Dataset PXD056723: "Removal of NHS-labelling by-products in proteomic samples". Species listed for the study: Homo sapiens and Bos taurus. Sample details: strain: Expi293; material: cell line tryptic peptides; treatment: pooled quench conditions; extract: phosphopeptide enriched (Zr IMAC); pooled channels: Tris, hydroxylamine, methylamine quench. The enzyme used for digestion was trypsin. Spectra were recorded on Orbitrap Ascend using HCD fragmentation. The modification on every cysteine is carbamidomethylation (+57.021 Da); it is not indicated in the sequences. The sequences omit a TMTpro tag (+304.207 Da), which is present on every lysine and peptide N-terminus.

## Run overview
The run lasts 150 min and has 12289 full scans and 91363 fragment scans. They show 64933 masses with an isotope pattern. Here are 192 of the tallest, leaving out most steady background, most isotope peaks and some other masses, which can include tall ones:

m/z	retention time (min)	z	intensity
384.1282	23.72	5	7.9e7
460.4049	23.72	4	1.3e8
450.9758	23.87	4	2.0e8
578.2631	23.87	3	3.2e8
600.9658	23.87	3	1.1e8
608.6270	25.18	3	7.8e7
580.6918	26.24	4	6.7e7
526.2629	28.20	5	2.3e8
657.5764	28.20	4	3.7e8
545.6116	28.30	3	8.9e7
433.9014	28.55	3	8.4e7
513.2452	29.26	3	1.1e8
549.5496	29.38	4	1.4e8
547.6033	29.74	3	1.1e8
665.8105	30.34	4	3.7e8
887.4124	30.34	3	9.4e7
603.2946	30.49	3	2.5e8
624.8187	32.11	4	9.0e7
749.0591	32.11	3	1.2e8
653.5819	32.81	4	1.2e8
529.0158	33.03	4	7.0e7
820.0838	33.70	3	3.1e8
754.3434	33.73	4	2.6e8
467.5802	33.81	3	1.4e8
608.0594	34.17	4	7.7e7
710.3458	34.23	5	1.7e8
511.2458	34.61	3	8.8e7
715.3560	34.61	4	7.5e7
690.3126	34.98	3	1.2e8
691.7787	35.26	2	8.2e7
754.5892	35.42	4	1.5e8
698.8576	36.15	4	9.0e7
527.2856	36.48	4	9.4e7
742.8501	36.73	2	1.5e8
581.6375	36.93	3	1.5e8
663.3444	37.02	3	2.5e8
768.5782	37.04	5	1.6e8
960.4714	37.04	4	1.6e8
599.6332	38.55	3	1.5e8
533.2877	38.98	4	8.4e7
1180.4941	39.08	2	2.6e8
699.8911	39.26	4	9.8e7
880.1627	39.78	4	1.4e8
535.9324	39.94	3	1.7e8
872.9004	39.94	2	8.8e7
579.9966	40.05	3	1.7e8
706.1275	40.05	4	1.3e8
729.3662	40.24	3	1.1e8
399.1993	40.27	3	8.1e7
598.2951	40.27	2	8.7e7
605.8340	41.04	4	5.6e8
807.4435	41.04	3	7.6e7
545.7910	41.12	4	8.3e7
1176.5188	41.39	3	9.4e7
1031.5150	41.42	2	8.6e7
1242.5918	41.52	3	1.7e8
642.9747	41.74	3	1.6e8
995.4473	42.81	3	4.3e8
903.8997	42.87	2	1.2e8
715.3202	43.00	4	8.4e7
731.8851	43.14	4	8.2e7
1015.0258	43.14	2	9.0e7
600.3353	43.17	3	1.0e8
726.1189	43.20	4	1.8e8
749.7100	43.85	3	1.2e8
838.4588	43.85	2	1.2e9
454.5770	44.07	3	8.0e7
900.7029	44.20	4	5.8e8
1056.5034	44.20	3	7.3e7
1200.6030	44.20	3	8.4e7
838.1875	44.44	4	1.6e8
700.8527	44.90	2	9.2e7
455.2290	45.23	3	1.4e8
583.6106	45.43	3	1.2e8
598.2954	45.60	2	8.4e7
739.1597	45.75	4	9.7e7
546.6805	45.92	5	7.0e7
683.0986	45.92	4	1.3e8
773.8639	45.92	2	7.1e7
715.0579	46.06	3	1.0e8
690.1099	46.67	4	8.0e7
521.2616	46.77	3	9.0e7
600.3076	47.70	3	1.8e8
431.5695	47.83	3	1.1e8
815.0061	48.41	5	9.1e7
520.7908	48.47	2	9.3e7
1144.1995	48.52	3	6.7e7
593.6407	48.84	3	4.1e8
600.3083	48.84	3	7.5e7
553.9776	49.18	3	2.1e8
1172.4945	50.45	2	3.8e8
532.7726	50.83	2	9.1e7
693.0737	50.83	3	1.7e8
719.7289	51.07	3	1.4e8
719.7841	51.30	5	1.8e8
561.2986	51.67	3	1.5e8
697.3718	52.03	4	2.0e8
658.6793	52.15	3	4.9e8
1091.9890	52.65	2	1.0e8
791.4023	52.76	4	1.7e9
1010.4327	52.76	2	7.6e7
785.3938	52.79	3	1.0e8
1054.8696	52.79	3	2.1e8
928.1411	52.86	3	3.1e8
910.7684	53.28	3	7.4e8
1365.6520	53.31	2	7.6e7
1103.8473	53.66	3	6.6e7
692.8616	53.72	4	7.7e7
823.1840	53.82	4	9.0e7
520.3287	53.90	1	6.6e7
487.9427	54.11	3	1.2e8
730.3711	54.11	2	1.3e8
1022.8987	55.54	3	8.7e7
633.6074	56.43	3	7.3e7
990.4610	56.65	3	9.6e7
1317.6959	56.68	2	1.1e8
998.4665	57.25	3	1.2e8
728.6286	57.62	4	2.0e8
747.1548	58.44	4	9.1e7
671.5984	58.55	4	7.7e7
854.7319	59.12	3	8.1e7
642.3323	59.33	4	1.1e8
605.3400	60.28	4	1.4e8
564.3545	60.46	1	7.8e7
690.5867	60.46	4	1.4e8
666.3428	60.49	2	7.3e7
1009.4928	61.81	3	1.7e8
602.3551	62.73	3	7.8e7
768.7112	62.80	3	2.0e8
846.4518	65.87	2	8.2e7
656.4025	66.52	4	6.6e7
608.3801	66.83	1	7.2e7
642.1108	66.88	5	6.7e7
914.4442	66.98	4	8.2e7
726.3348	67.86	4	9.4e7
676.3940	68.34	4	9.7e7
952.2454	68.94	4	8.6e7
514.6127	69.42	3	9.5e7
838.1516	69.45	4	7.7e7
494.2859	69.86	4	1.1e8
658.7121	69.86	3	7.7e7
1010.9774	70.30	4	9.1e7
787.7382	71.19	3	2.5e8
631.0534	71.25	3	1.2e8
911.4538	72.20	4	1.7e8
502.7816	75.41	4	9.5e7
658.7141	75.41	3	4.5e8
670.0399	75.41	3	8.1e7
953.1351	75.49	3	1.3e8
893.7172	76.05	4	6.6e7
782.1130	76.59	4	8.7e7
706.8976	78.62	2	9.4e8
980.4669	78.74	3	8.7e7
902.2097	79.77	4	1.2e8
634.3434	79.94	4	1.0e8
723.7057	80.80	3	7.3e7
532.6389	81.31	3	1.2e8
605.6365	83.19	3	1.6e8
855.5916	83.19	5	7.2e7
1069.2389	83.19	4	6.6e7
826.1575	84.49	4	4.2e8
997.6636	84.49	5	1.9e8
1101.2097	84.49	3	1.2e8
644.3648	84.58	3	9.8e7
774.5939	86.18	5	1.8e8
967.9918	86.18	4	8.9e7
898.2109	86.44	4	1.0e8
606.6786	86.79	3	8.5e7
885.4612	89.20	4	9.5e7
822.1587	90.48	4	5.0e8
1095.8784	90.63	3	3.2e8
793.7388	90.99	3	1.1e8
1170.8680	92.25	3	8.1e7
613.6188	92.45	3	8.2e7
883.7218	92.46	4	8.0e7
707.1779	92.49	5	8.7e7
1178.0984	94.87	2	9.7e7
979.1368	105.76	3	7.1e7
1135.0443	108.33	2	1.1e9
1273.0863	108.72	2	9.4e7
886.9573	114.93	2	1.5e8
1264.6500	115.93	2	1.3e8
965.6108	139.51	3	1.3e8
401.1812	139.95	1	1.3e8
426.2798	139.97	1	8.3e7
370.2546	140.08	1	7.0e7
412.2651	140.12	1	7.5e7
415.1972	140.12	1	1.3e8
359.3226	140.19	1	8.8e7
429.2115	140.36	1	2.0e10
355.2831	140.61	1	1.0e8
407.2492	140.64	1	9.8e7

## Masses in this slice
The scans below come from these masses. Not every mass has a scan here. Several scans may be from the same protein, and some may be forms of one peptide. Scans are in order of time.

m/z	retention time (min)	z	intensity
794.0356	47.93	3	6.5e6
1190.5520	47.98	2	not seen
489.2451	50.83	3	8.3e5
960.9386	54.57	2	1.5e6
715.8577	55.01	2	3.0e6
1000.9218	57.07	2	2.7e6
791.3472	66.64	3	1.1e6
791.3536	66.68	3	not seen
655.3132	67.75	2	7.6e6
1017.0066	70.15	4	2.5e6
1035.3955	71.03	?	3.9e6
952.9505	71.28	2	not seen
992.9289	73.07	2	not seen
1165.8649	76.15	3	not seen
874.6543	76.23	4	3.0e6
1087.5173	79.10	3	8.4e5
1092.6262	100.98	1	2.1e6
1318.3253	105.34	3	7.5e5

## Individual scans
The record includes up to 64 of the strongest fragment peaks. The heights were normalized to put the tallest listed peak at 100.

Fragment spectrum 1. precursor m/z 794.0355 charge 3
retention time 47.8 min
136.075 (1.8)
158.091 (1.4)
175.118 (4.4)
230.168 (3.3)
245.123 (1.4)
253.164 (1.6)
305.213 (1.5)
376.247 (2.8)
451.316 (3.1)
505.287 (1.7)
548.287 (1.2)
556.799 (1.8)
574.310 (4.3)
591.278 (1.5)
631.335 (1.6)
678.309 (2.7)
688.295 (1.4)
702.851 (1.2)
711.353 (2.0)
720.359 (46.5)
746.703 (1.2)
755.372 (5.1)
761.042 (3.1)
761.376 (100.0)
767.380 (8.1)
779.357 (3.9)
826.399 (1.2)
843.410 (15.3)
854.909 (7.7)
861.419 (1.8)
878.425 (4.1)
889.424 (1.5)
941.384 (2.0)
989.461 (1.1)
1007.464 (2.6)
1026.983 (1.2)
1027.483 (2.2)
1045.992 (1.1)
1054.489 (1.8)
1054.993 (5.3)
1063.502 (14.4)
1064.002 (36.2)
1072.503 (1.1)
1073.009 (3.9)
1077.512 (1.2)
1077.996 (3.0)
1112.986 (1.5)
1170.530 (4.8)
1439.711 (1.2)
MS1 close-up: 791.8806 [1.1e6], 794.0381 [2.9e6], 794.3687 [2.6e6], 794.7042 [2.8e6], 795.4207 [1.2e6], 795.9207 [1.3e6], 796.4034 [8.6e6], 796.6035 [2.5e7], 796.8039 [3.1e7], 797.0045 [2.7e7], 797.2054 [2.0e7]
ID: AES[Phospho]GPDLRYEVTSGGGGTSR, confident, 99%
From: Desmoplakin (DSP, P15924)
Annotated peaks: prec-H3PO4 3+ = 761.376, y14 2+ = 720.359, b6-H3PO4 = 843.410, y17 2+ = 854.909, y12 = 1170.530, y1 = 175.118, b3-H3PO4 = 574.310, y10 = 878.425, y9 = 779.357, b1 = 376.247, y8 = 678.309, y11 = 1007.464, b6 = 941.384, y14-H2O 2+ = 711.353, imm. Y = 136.075, b8-H3PO4 2+ = 556.799, b2 = 505.287, b4-H3PO4 = 631.335, y7 = 591.278, y18-H3PO4 2+ = 889.424, whole tag = 305.213, y2-NH3 = 245.123, y1-NH3 = 158.091, y14 = 1439.711, b10-H3PO4 2+ = 702.851, y16 2+ = 826.399, y11-H2O = 989.461

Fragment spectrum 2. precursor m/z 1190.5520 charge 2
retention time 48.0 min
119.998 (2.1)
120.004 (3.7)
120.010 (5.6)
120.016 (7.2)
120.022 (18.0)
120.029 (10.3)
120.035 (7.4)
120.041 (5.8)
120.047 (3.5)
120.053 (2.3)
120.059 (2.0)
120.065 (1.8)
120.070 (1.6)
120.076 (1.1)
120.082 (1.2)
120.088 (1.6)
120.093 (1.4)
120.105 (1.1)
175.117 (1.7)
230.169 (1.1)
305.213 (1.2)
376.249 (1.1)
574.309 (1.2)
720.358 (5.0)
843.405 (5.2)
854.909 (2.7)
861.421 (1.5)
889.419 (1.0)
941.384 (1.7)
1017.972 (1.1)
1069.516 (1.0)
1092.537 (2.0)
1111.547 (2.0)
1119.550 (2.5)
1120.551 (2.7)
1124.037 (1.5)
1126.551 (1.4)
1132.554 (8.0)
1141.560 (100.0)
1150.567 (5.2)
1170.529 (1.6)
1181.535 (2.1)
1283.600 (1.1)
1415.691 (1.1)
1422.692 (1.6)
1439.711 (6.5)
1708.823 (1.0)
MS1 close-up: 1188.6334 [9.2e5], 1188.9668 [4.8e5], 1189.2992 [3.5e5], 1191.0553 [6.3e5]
Same neutral mass as scan 1, in a different charge state and at about the same time. Shared peaks include scan 1's b1, b6, y1, y12, y14, y14 2+ and y17 2+.
ID: AES[Phospho]GPDLRYEVTSGGGGTSR, fairly confident, 90%
From: Desmoplakin (DSP, P15924)
Annotated peaks: prec-H3PO4 2+ = 1141.560, y14 = 1439.711, b6-H3PO4 = 843.405, y14 2+ = 720.358, y17 2+ = 854.909, prec-H2O 2+ = 1181.535, y1 = 175.117, b6 = 941.384, y12 = 1170.529, y14-NH3 = 1422.692, b3-H3PO4 = 574.309, whole tag = 305.213, b1 = 376.249, y17 = 1708.823, y18-H3PO4 2+ = 889.419

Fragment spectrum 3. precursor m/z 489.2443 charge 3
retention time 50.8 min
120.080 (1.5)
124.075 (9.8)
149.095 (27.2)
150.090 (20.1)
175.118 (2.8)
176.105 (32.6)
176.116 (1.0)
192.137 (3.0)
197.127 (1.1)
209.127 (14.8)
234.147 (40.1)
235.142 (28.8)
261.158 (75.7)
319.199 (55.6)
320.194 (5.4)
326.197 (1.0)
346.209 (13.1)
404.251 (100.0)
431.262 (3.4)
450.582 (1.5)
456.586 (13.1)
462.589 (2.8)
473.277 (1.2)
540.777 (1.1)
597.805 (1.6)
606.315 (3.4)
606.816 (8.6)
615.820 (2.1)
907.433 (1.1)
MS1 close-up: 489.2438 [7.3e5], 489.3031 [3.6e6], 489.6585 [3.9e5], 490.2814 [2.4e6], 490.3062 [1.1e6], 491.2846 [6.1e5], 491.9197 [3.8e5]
ID: RSMS[Phospho]FQGIR, leaning, 65% / RS[Phospho]MSFQGIR, doubtful, 25%
The peaks do not settle the modification site.
From: Desmoplakin (DSP, P15924)
Annotated peaks for the leading candidate: prec-H3PO4 3+ = 456.586, y1 = 175.118, imm. F = 120.080, y4 = 473.277, b7-H3PO4 2+ = 540.777, y8-H3PO4 = 907.433

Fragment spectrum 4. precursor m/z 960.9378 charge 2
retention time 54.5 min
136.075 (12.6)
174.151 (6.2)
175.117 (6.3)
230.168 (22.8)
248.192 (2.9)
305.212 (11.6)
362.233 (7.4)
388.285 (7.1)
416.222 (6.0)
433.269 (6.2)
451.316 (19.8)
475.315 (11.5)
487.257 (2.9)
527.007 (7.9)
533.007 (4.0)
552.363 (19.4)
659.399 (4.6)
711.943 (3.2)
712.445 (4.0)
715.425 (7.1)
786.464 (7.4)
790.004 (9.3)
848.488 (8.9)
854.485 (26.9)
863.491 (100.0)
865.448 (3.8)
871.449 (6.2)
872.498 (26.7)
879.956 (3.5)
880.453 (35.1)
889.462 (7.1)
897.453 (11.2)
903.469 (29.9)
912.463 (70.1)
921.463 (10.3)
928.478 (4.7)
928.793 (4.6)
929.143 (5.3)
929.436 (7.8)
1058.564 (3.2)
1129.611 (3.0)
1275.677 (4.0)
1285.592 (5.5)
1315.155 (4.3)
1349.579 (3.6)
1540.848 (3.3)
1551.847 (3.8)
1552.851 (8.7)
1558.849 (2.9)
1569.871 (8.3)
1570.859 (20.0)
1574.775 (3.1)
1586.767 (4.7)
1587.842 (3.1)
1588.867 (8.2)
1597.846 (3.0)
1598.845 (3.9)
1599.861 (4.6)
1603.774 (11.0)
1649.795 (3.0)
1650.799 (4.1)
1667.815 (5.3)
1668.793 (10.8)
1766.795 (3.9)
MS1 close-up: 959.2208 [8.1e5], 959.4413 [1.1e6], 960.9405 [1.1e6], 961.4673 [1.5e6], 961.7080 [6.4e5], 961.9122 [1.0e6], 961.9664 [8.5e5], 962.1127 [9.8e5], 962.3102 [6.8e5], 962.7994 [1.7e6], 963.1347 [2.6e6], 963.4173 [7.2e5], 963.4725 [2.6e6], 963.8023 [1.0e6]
ID: GLPSPY[Phospho]NM[Oxidation]SSAPGSR, tentative, 40% / GLPSPYNM[Oxidation]S[Phospho]SAPGSR, doubtful, 25% / GLPSPYNM[Oxidation]SS[Phospho]APGSR, doubtful, 20%
The peaks do not settle the modification site.
From: Desmoplakin (DSP, P15924)
Annotated peaks for the leading candidate: imm. Y = 136.075, whole tag = 305.212, b2 = 475.315, b1 = 362.233, y1 = 175.117, y4 = 416.222, b4 = 659.399, y5 = 487.257

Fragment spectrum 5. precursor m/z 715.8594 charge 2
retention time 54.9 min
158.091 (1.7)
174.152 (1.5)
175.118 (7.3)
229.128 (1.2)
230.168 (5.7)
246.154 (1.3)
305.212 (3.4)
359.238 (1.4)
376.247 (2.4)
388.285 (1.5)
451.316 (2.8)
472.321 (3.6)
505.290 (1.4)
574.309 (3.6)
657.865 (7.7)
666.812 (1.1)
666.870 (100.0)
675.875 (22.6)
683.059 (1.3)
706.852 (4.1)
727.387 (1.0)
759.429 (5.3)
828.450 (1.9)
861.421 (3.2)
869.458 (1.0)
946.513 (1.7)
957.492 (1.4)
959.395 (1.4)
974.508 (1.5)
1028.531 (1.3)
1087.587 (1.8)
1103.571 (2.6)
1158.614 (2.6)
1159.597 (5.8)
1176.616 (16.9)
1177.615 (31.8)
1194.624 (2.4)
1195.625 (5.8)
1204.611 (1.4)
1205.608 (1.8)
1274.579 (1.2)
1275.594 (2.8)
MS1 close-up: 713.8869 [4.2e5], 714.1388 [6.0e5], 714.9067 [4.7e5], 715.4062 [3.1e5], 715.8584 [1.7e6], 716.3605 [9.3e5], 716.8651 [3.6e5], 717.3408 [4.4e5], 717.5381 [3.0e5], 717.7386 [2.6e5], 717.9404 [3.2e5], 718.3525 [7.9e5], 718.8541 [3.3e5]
ID: AES[Phospho]GTELLAR, confident, 99%
From: DNA repair protein XRCC2 (XRCC2, O43543)
Annotated peaks: prec-H3PO4 2+ = 666.870, y1 = 175.118, y7 = 759.429, prec-H2O 2+ = 706.852, y4 = 472.321, b3-H3PO4 = 574.309, whole tag = 305.212, b6-H3PO4 = 861.421, b9-H3PO4 = 1158.614, b1 = 376.247, y8-H3PO4 = 828.450, b8-H3PO4 = 1087.587, y1-NH3 = 158.091, b7-H3PO4 = 974.508, b2 = 505.290, y9-H3PO4 = 957.492, y3 = 359.238, b6 = 959.395, y2 = 246.154, y2-NH3 = 229.128

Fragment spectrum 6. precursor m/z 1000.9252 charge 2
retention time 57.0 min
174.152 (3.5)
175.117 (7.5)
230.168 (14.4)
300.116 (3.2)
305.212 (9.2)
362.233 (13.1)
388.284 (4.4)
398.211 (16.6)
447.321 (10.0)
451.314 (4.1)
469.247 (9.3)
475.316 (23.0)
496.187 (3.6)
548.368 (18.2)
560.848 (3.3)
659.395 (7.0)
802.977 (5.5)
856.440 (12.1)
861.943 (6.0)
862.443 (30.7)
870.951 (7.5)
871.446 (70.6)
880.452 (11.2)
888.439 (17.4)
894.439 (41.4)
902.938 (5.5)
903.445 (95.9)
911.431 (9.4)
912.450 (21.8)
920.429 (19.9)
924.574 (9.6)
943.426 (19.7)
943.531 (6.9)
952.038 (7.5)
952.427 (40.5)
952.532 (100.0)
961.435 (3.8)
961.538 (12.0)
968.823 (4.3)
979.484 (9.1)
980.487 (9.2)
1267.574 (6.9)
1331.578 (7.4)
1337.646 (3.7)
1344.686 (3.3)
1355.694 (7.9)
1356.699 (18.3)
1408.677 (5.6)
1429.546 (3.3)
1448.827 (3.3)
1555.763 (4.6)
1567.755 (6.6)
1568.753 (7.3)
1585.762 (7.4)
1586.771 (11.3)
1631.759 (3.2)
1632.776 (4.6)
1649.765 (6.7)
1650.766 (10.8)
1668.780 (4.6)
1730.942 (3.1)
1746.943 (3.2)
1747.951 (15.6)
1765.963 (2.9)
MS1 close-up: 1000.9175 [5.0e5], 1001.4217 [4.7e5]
ID: GLPSPY[Phospho]NM[Oxidation]SSAPGS[Phospho]R, doubtful, 30% / GLPSPYNM[Oxidation]S[Phospho]SAPGS[Phospho]R, doubtful, 25% / GLPSPYNM[Oxidation]SS[Phospho]APGS[Phospho]R, doubtful, 20% / GLPS[Phospho]PYNM[Oxidation]SSAPGS[Phospho]R, doubtful, 10%
The peaks do not settle the modification site.
From: Desmoplakin (DSP, P15924)
Annotated peaks for the leading candidate: b2 = 475.316, y4-H3PO4 = 398.211, b1 = 362.233, a2 = 447.321, y5-H3PO4 = 469.247, whole tag = 305.212, y1 = 175.117, b4 = 659.395, y4 = 496.187

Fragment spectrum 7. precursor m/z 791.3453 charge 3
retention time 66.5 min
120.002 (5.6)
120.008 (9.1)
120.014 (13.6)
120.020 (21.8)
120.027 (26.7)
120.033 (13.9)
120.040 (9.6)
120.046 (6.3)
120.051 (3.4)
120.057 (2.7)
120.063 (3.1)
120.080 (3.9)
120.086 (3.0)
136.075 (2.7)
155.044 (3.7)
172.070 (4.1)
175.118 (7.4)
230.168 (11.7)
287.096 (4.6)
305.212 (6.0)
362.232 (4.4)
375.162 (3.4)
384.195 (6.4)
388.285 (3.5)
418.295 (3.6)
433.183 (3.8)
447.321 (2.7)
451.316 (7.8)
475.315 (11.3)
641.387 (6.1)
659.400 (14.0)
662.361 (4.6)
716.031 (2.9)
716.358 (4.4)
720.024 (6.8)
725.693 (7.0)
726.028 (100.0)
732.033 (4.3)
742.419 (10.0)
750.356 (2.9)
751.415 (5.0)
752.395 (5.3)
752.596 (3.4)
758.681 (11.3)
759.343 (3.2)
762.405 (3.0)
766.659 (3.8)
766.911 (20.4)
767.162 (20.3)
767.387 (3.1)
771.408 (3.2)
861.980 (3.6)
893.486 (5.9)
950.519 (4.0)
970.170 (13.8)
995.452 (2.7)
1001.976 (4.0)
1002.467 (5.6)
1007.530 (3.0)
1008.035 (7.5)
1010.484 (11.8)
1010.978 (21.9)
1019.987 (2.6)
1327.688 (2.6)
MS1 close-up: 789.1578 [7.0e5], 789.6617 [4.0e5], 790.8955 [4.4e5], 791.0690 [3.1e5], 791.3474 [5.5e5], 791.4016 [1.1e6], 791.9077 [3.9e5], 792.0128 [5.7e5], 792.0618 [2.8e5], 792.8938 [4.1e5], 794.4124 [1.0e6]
ID: GLPSPYNMSSAPGS[Phospho]RS[Phospho]GSR, doubtful, 15% / GLPSPYNMSSAPGSRS[Phospho]GS[Phospho]R, doubtful, 15% / GLPSPYNMSSAPGS[Phospho]RSGS[Phospho]R, doubtful, 15%
The peaks do not settle the modification site.
From: Desmoplakin (DSP, P15924), if the peptide is right
Annotated peaks for the leading candidate: b4 = 659.400, prec-H3PO4 3+ = 758.681, b2 = 475.315, y1 = 175.118, b4-H2O = 641.387, whole tag = 305.212, b1 = 362.232, y8-H3PO4 2+ = 433.183, a2 = 447.321, imm. Y = 136.075

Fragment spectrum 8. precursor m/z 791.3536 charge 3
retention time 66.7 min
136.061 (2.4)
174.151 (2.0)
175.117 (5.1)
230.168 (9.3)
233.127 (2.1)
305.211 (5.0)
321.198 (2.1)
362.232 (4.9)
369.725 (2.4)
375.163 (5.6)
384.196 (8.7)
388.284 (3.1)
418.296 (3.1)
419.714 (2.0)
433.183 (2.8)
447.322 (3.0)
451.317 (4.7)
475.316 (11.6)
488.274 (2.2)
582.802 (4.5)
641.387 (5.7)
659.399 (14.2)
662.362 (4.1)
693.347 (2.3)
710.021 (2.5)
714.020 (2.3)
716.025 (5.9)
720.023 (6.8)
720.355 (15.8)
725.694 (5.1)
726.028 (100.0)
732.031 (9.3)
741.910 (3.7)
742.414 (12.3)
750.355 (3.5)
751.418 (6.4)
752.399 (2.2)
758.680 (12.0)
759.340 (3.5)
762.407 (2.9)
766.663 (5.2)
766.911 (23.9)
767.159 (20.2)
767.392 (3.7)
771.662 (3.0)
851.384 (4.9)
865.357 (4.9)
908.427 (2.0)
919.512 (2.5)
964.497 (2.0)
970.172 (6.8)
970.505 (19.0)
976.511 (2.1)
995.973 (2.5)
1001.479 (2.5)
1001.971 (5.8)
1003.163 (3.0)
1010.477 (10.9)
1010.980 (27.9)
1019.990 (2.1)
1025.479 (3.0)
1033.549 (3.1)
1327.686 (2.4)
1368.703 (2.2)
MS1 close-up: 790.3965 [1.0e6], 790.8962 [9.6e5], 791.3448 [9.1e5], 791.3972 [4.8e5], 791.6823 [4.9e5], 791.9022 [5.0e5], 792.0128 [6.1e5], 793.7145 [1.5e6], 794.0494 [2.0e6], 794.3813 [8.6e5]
ID: GLPSPYNMSSAPGSRS[Phospho]GS[Phospho]R, doubtful, 30% / GLPSPYNMSSAPGS[Phospho]RS[Phospho]GSR, doubtful, 30% / GLPSPYNMSSAPGS[Phospho]RSGS[Phospho]R, doubtful, 25%
The peaks do not settle the modification site.
From: Desmoplakin (DSP, P15924)
Annotated peaks for the leading candidate: b4 = 659.399, prec-H3PO4 3+ = 758.680, b2 = 475.316, b4-H2O = 641.387, y1 = 175.117, whole tag = 305.211, y8-H3PO4 = 865.357, b1 = 362.232, b7 = 1033.549, a2 = 447.322, y8-H3PO4 2+ = 433.183, b6 = 919.512

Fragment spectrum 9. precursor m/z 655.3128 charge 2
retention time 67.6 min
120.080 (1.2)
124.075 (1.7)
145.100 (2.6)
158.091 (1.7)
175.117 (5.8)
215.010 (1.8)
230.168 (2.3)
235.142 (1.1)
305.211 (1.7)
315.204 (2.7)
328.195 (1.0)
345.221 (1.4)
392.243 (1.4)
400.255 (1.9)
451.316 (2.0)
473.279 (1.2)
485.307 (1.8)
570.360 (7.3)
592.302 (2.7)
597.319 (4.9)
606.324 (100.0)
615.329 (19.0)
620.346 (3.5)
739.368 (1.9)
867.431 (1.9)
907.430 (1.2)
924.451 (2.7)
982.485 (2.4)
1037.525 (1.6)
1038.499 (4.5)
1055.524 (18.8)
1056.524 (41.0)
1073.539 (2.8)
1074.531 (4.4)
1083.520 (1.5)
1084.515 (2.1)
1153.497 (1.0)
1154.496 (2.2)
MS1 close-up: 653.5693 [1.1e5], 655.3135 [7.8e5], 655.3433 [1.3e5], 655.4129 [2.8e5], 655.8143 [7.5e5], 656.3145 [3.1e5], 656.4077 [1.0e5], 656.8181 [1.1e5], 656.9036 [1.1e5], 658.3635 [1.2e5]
ID: SMS[Phospho]FQGIR, fairly confident, 95% / S[Phospho]MSFQGIR, doubtful, 5%
The peaks do not settle the modification site.
From: Desmoplakin (DSP, P15924)
Annotated peaks for the leading candidate: prec-H3PO4 2+ = 606.324, y1 = 175.117, y5 = 620.346, b3-H3PO4 = 592.302, b6-H3PO4 = 924.451, b4-H3PO4 = 739.368, b5-H3PO4 = 867.431, y1-NH3 = 158.091, whole tag = 305.211, b7-H3PO4 = 1037.525, b1 = 392.243, y3 = 345.221, imm. F = 120.080, y4 = 473.279, y3-NH3 = 328.195

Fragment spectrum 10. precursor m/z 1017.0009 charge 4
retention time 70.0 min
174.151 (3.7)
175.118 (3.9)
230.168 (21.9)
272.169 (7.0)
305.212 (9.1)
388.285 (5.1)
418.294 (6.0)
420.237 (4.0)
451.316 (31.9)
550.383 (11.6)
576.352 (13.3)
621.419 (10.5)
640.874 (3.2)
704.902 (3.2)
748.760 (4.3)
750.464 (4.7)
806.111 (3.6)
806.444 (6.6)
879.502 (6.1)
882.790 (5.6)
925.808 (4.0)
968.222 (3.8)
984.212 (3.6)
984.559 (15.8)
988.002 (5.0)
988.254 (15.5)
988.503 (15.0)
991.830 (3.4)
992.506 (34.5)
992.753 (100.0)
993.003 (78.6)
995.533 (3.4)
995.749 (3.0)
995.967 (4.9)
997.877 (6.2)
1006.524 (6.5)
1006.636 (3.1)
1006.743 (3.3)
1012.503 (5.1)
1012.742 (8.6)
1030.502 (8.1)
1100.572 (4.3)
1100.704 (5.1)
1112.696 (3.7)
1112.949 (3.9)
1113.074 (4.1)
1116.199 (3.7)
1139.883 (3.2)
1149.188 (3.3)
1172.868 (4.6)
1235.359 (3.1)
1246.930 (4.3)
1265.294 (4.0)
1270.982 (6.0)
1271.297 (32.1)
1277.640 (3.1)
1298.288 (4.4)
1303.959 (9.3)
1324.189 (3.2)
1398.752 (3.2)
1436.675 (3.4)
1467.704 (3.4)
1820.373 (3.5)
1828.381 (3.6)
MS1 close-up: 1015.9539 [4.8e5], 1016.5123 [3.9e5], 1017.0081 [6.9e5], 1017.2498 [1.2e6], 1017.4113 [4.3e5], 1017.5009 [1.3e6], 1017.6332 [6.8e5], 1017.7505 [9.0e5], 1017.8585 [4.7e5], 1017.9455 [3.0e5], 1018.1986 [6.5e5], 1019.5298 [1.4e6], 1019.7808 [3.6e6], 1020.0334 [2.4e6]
ID: IKWDEQTSNTKGDDDEES[Phospho]DEEAVK, tentative, 50% / IKWDEQTS[Phospho]NTKGDDDEESDEEAVK, doubtful, 25% / IKWDEQTSNT[Phospho]KGDDDEESDEEAVK, doubtful, 10% / IKWDEQT[Phospho]SNTKGDDDEESDEEAVK, doubtful, 10%
The peaks do not settle the modification site.
From: U4/U6 small nuclear ribonucleoprotein Prp3 (PRPF3, O43395)
Annotated peaks for the leading candidate: prec-H3PO4 4+ isotope = 992.753, prec-H3PO4 4+ 2nd isotope = 993.003, prec-H3PO4 4+ = 992.506, y1 = 451.316, b4 2+ = 576.352, y2 = 550.383, y3 = 621.419, whole tag = 305.212, prec-NH3 4+ = 1012.742, b13 3+ isotope = 806.444, y5 = 879.502, b1 = 418.294, b15 3+ = 882.790, prec-H2O 4+ = 1012.503, y4 = 750.464, b11 3+ = 748.760, b16 3+ = 925.808, b13 3+ = 806.111, y10-H3PO4 = 1436.675, b5 2+ = 640.874, b6 2+ = 704.902

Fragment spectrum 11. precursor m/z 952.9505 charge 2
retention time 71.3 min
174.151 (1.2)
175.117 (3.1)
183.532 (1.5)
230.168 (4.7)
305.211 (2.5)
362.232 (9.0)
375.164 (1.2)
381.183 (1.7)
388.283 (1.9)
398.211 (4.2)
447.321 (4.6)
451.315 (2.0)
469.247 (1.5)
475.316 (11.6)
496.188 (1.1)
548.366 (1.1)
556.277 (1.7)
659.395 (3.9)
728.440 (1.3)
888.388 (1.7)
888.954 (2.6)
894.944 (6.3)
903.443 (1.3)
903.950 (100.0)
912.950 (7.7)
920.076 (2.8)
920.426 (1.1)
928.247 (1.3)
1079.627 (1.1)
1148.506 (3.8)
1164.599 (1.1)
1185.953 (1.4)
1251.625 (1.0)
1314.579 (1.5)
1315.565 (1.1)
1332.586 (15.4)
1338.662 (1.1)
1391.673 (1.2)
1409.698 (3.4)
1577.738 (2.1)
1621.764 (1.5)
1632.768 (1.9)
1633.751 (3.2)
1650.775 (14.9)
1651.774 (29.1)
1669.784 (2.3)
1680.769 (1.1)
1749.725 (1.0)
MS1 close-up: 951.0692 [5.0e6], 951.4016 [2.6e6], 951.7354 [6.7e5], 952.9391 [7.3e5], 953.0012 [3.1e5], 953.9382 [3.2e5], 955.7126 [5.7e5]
ID: GLPSPYNMSSAPGS[Phospho]R, fairly confident, 90%
From: Desmoplakin (DSP, P15924)
Annotated peaks: prec-H3PO4 2+ = 903.950, y13-H3PO4 = 1332.586, b2 = 475.316, b1 = 362.232, a2 = 447.321, y4-H3PO4 = 398.211, b4 = 659.395, y11-H3PO4 = 1148.506, b11 = 1409.698, y1 = 175.117, whole tag = 305.211, b14-H3PO4 = 1632.768, y6-H3PO4 = 556.277, y9-H3PO4 = 888.388, y5-H3PO4 = 469.247, b11-H2O = 1391.673, int(PYN) = 375.164, b8 = 1164.599, y4 = 496.188, b10 = 1338.662, b9 = 1251.625

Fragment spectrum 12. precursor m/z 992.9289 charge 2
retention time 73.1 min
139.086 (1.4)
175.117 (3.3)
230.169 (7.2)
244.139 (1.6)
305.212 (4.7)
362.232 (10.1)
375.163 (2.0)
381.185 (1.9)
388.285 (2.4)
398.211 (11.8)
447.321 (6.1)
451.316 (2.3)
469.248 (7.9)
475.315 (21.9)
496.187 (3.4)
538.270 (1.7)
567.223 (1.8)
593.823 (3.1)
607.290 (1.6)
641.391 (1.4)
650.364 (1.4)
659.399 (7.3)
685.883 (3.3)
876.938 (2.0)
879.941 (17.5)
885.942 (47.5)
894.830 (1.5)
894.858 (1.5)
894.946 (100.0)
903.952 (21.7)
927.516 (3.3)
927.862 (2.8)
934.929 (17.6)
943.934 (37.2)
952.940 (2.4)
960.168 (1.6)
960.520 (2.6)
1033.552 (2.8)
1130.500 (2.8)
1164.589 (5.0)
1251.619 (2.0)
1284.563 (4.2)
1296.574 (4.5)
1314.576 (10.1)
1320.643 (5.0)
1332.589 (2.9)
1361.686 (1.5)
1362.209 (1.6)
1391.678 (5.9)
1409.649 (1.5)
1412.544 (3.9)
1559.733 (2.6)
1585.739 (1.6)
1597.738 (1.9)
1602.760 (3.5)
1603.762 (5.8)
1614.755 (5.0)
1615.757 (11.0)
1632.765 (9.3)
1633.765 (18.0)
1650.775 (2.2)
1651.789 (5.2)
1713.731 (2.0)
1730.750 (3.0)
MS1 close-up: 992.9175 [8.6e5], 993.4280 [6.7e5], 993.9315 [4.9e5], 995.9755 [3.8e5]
Compared with scan 11, the neutral mass is about 79.96 Da heavier. Recurring here: scan 11's b1, b2, b4, b8, b9, y1 and y4.
ID: GLPSPYNMSS[Phospho]APGS[Phospho]R, fairly confident, 95%
From: Desmoplakin (DSP, P15924)
Annotated peaks: prec-H3PO4 2+ = 943.934, b2 = 475.315, y4-H3PO4 = 398.211, b1 = 362.232, y5-H3PO4 = 469.248, b4 = 659.399, a2 = 447.321, b11-H3PO4 = 1391.678, b10-H3PO4 = 1320.643, b8 = 1164.589, whole tag = 305.212, y13-H3PO4 = 1412.544, y4 = 496.187, y1 = 175.117, b7 = 1033.552, int(PYN) = 375.163, b9 = 1251.619, y5 = 567.223, y2-H3PO4 = 244.139, b4-H2O = 641.391

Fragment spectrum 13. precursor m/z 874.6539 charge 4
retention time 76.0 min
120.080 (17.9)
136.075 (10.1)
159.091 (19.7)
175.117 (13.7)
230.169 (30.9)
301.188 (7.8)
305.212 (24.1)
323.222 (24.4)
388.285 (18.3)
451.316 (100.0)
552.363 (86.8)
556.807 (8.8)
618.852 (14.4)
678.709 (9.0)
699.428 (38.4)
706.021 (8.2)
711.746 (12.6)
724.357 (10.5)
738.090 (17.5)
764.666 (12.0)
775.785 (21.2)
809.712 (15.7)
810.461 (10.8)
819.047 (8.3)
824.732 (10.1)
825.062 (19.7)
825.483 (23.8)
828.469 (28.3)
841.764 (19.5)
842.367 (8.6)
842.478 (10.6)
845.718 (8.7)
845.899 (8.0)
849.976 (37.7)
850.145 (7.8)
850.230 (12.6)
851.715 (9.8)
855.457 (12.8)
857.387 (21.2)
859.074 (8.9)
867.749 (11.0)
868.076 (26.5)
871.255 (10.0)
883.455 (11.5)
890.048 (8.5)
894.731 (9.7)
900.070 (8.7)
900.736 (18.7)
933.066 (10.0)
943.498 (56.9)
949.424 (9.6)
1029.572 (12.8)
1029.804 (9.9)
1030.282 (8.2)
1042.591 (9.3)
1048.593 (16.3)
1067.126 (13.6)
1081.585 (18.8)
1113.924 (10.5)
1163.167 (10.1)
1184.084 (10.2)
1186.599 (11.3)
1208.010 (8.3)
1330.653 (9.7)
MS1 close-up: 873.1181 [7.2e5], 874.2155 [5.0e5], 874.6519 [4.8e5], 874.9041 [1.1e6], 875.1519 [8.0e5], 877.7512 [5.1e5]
ID: RAS[Phospho]SKGGGGYTCQS[Phospho]GSGWDEFTK, doubtful, 20% / RAS[Phospho]S[Phospho]KGGGGYTCQSGSGWDEFTK, doubtful, 15% / RAS[Phospho]SKGGGGYT[Phospho]CQSGSGWDEFTK, doubtful, 10% / RASSKGGGGY[Phospho]TCQS[Phospho]GSGWDEFTK, doubtful, 10%
The peaks do not settle the modification site.
From: Desmoplakin (DSP, P15924), if the peptide is right
Annotated peaks for the leading candidate: y1 = 451.316, y2 = 552.363, y5 = 943.498, y3 = 699.428, y4 = 828.469, whole tag = 305.212, imm. W = 159.091, imm. F = 120.080, y7 = 1186.599, y4-H2O = 810.461, imm. Y = 136.075, b20 3+ = 933.066, b18 3+ = 851.715, y9 = 1330.653, b19 3+ = 890.048, b3-H3PO4 2+ = 301.188

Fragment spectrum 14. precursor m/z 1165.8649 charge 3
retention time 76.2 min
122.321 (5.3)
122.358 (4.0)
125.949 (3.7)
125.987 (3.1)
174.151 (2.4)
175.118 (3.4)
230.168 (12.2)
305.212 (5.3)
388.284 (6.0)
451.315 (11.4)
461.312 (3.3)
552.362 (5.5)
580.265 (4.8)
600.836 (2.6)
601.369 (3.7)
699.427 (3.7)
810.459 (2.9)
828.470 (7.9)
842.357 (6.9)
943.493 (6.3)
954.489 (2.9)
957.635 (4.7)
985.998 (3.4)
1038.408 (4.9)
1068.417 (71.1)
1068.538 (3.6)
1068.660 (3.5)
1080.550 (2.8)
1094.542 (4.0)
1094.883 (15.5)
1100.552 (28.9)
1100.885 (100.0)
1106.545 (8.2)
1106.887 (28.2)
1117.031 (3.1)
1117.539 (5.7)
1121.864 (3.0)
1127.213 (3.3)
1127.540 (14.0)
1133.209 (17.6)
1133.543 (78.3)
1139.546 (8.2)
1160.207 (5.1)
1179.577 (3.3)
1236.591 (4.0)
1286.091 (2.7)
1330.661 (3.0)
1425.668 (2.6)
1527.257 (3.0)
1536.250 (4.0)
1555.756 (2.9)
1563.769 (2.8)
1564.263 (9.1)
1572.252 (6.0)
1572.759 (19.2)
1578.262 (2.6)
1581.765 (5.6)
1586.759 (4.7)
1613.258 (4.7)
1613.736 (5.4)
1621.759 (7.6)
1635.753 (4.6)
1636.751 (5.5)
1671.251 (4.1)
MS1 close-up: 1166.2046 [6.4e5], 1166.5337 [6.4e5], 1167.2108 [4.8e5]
ID: RAS[Phospho]S[Phospho]KGGGGYTCQSGSGWDEFTK, doubtful, 35% / RASSKGGGGY[Phospho]TCQS[Phospho]GSGWDEFTK, doubtful, 10% / RAS[Phospho]SKGGGGYTCQS[Phospho]GSGWDEFTK, doubtful, 10% / RASSKGGGGYTCQS[Phospho]GS[Phospho]GWDEFTK, doubtful, 5%
The peaks do not settle the modification site.
From: Desmoplakin (DSP, P15924), if the peptide is right
Annotated peaks for the leading candidate: prec-H3PO4 3+ = 1133.209, y1 = 451.315, y4 = 828.470, y5 = 943.493, y2 = 552.362, whole tag = 305.212, prec-NH3 3+ = 1160.207, b3-H3PO4 = 601.369, y3 = 699.427, b1 = 461.312, y9 = 1330.661, y4-H2O = 810.459, b5-H3PO4 2+ = 600.836

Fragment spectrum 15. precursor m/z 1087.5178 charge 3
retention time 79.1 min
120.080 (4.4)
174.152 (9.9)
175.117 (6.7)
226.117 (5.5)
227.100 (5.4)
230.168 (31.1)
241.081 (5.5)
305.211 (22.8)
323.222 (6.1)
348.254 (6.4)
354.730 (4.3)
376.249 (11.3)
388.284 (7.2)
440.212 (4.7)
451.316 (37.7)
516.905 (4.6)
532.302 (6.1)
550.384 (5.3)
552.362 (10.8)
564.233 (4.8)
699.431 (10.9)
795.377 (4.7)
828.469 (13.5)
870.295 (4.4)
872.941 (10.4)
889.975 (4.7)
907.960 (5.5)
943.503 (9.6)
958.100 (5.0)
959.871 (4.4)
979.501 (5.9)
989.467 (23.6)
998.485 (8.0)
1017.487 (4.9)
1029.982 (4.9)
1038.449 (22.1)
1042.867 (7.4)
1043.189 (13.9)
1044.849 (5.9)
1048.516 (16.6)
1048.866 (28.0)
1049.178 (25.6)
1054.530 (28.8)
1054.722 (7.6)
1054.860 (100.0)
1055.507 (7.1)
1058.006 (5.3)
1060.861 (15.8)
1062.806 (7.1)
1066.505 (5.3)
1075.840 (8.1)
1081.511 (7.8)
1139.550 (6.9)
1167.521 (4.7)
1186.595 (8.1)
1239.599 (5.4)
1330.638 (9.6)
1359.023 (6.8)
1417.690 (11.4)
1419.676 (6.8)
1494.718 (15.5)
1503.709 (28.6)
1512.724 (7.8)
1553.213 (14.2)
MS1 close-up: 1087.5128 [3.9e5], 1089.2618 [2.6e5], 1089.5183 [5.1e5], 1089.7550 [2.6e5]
ID: ASS[Phospho]KGGGGYTCQSGSGWDEFTK as its M+1 isotope, doubtful, 35% / ASSKGGGGYT[Phospho]CQSGSGWDEFTK as its M+1 isotope, doubtful, 20% / AS[Phospho]SKGGGGYTCQSGSGWDEFTK as its M+1 isotope, doubtful, 20% / ASSKGGGGY[Phospho]TCQSGSGWDEFTK as its M+1 isotope, doubtful, 5%
The peaks do not settle the modification site.
From: Desmoplakin (DSP, P15924)
Annotated peaks for the leading candidate: prec-H3PO4 3+ isotope = 1054.860, y1 = 451.316, prec-H3PO4 3+ = 1054.530, whole tag = 305.211, y4 = 828.469, y10 = 1417.690, b1 = 376.249, y3 = 699.431, y2 = 552.362, b12-H3PO4 2+ = 872.941, y9 = 1330.638, y5 = 943.503, y7 = 1186.595, prec-NH3 3+ = 1081.511, a1 = 348.254, b3-H3PO4 = 532.302, imm. F = 120.080

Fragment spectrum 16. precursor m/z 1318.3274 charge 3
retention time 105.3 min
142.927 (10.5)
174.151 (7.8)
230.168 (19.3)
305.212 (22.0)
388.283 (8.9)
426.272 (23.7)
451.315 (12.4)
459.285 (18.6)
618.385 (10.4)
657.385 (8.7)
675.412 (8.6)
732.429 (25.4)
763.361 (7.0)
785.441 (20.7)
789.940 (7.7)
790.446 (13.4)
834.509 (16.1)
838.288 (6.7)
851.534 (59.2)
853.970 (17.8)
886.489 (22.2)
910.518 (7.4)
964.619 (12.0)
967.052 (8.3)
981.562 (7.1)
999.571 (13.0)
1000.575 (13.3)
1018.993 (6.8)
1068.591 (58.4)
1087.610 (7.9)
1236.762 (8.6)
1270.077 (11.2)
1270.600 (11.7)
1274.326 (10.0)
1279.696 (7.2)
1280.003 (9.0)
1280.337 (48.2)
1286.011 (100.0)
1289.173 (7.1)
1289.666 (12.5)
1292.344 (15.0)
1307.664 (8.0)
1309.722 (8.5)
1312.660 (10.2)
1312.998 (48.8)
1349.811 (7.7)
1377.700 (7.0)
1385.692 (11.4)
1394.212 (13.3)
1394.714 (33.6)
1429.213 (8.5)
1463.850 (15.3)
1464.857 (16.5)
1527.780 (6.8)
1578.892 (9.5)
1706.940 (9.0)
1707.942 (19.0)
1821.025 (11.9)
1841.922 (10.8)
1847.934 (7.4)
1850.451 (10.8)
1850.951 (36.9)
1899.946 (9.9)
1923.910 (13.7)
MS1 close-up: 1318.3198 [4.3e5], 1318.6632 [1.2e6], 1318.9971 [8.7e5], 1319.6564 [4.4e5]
ID: PGPTQTLS[Phospho]PNGENNNDIIQDNNGTIIPFRK, confident, 99%
From: Microtubule-associated protein RP/EB family member 2 (MAPRE2, Q15555)
Annotated peaks: y4 = 851.534, b8-H3PO4 = 1068.591, y22 2+ isotope = 1394.714, y10 2+ = 732.429, y4 2+ = 426.272, b6 = 886.489, whole tag = 305.212, b5 = 785.441, b2 = 459.285, y12 2+ = 853.970, y10 isotope = 1464.857, y4-NH3 = 834.509, y10 = 1463.850, y11 2+ isotope = 790.446, b7 isotope = 1000.575, y22 2+ = 1394.212, b7 = 999.571, y1 = 451.315, y5 = 964.619, y22-NH3 2+ = 1385.692, y8 2+ = 618.385, prec-NH3 3+ = 1312.660, y11 = 1578.892, y12 = 1706.940, b4 = 657.385, y9 2+ = 675.412, y14 2+ = 967.052, y9 = 1349.811, y11 2+ = 789.940, y13 2+ = 910.518, b10-H3PO4 = 1279.696, b7-H2O = 981.562

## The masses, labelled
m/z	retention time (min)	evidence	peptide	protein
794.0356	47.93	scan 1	AES[Phospho]GPDLRYEVTSGGGGTSR	DSP
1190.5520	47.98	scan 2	AES[Phospho]GPDLRYEVTSGGGGTSR	DSP
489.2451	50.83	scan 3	RSMS[Phospho]FQGIR (site uncertain)	DSP
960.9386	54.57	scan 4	GLPSPY[Phospho]NM[Oxidation]SSAPGSR (site uncertain)	DSP
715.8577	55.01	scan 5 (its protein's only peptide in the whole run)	AES[Phospho]GTELLAR	XRCC2 (rests on one peptide)
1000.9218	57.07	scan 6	GLPSPY[Phospho]NM[Oxidation]SSAPGS[Phospho]R (site uncertain)	DSP
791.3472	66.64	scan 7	GLPSPYNMSSAPGS[Phospho]RS[Phospho]GSR (only a guess)	DSP, if the peptide is right
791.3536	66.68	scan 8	GLPSPYNMSSAPGSRS[Phospho]GS[Phospho]R (site uncertain)	DSP
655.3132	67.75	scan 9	SMS[Phospho]FQGIR (site uncertain)	DSP
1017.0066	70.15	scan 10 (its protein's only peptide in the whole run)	IKWDEQTSNTKGDDDEES[Phospho]DEEAVK (site uncertain)	PRPF3 (rests on one peptide)
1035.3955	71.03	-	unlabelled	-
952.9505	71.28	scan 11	GLPSPYNMSSAPGS[Phospho]R	DSP
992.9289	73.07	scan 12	GLPSPYNMSS[Phospho]APGS[Phospho]R	DSP
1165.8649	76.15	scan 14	RAS[Phospho]S[Phospho]KGGGGYTCQSGSGWDEFTK (only a guess)	DSP, if the peptide is right
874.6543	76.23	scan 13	RAS[Phospho]SKGGGGYTCQS[Phospho]GSGWDEFTK (only a guess)	DSP, if the peptide is right
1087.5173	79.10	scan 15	ASS[Phospho]KGGGGYTCQSGSGWDEFTK as its M+1 isotope (site uncertain)	DSP
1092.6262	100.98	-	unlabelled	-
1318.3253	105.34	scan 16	PGPTQTLS[Phospho]PNGENNNDIIQDNNGTIIPFRK	MAPRE2

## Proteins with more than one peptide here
- Scans 1, 2, 3, 4, 6, 8, 9, 11, 12 and 15: 6 peptides of Desmoplakin (DSP, P15924). These scans cover residues 20-39, 164-185, 2206-2214 and 2812-2830 of its 2871 residues. Scans 7, 13 and 14 may belong here too.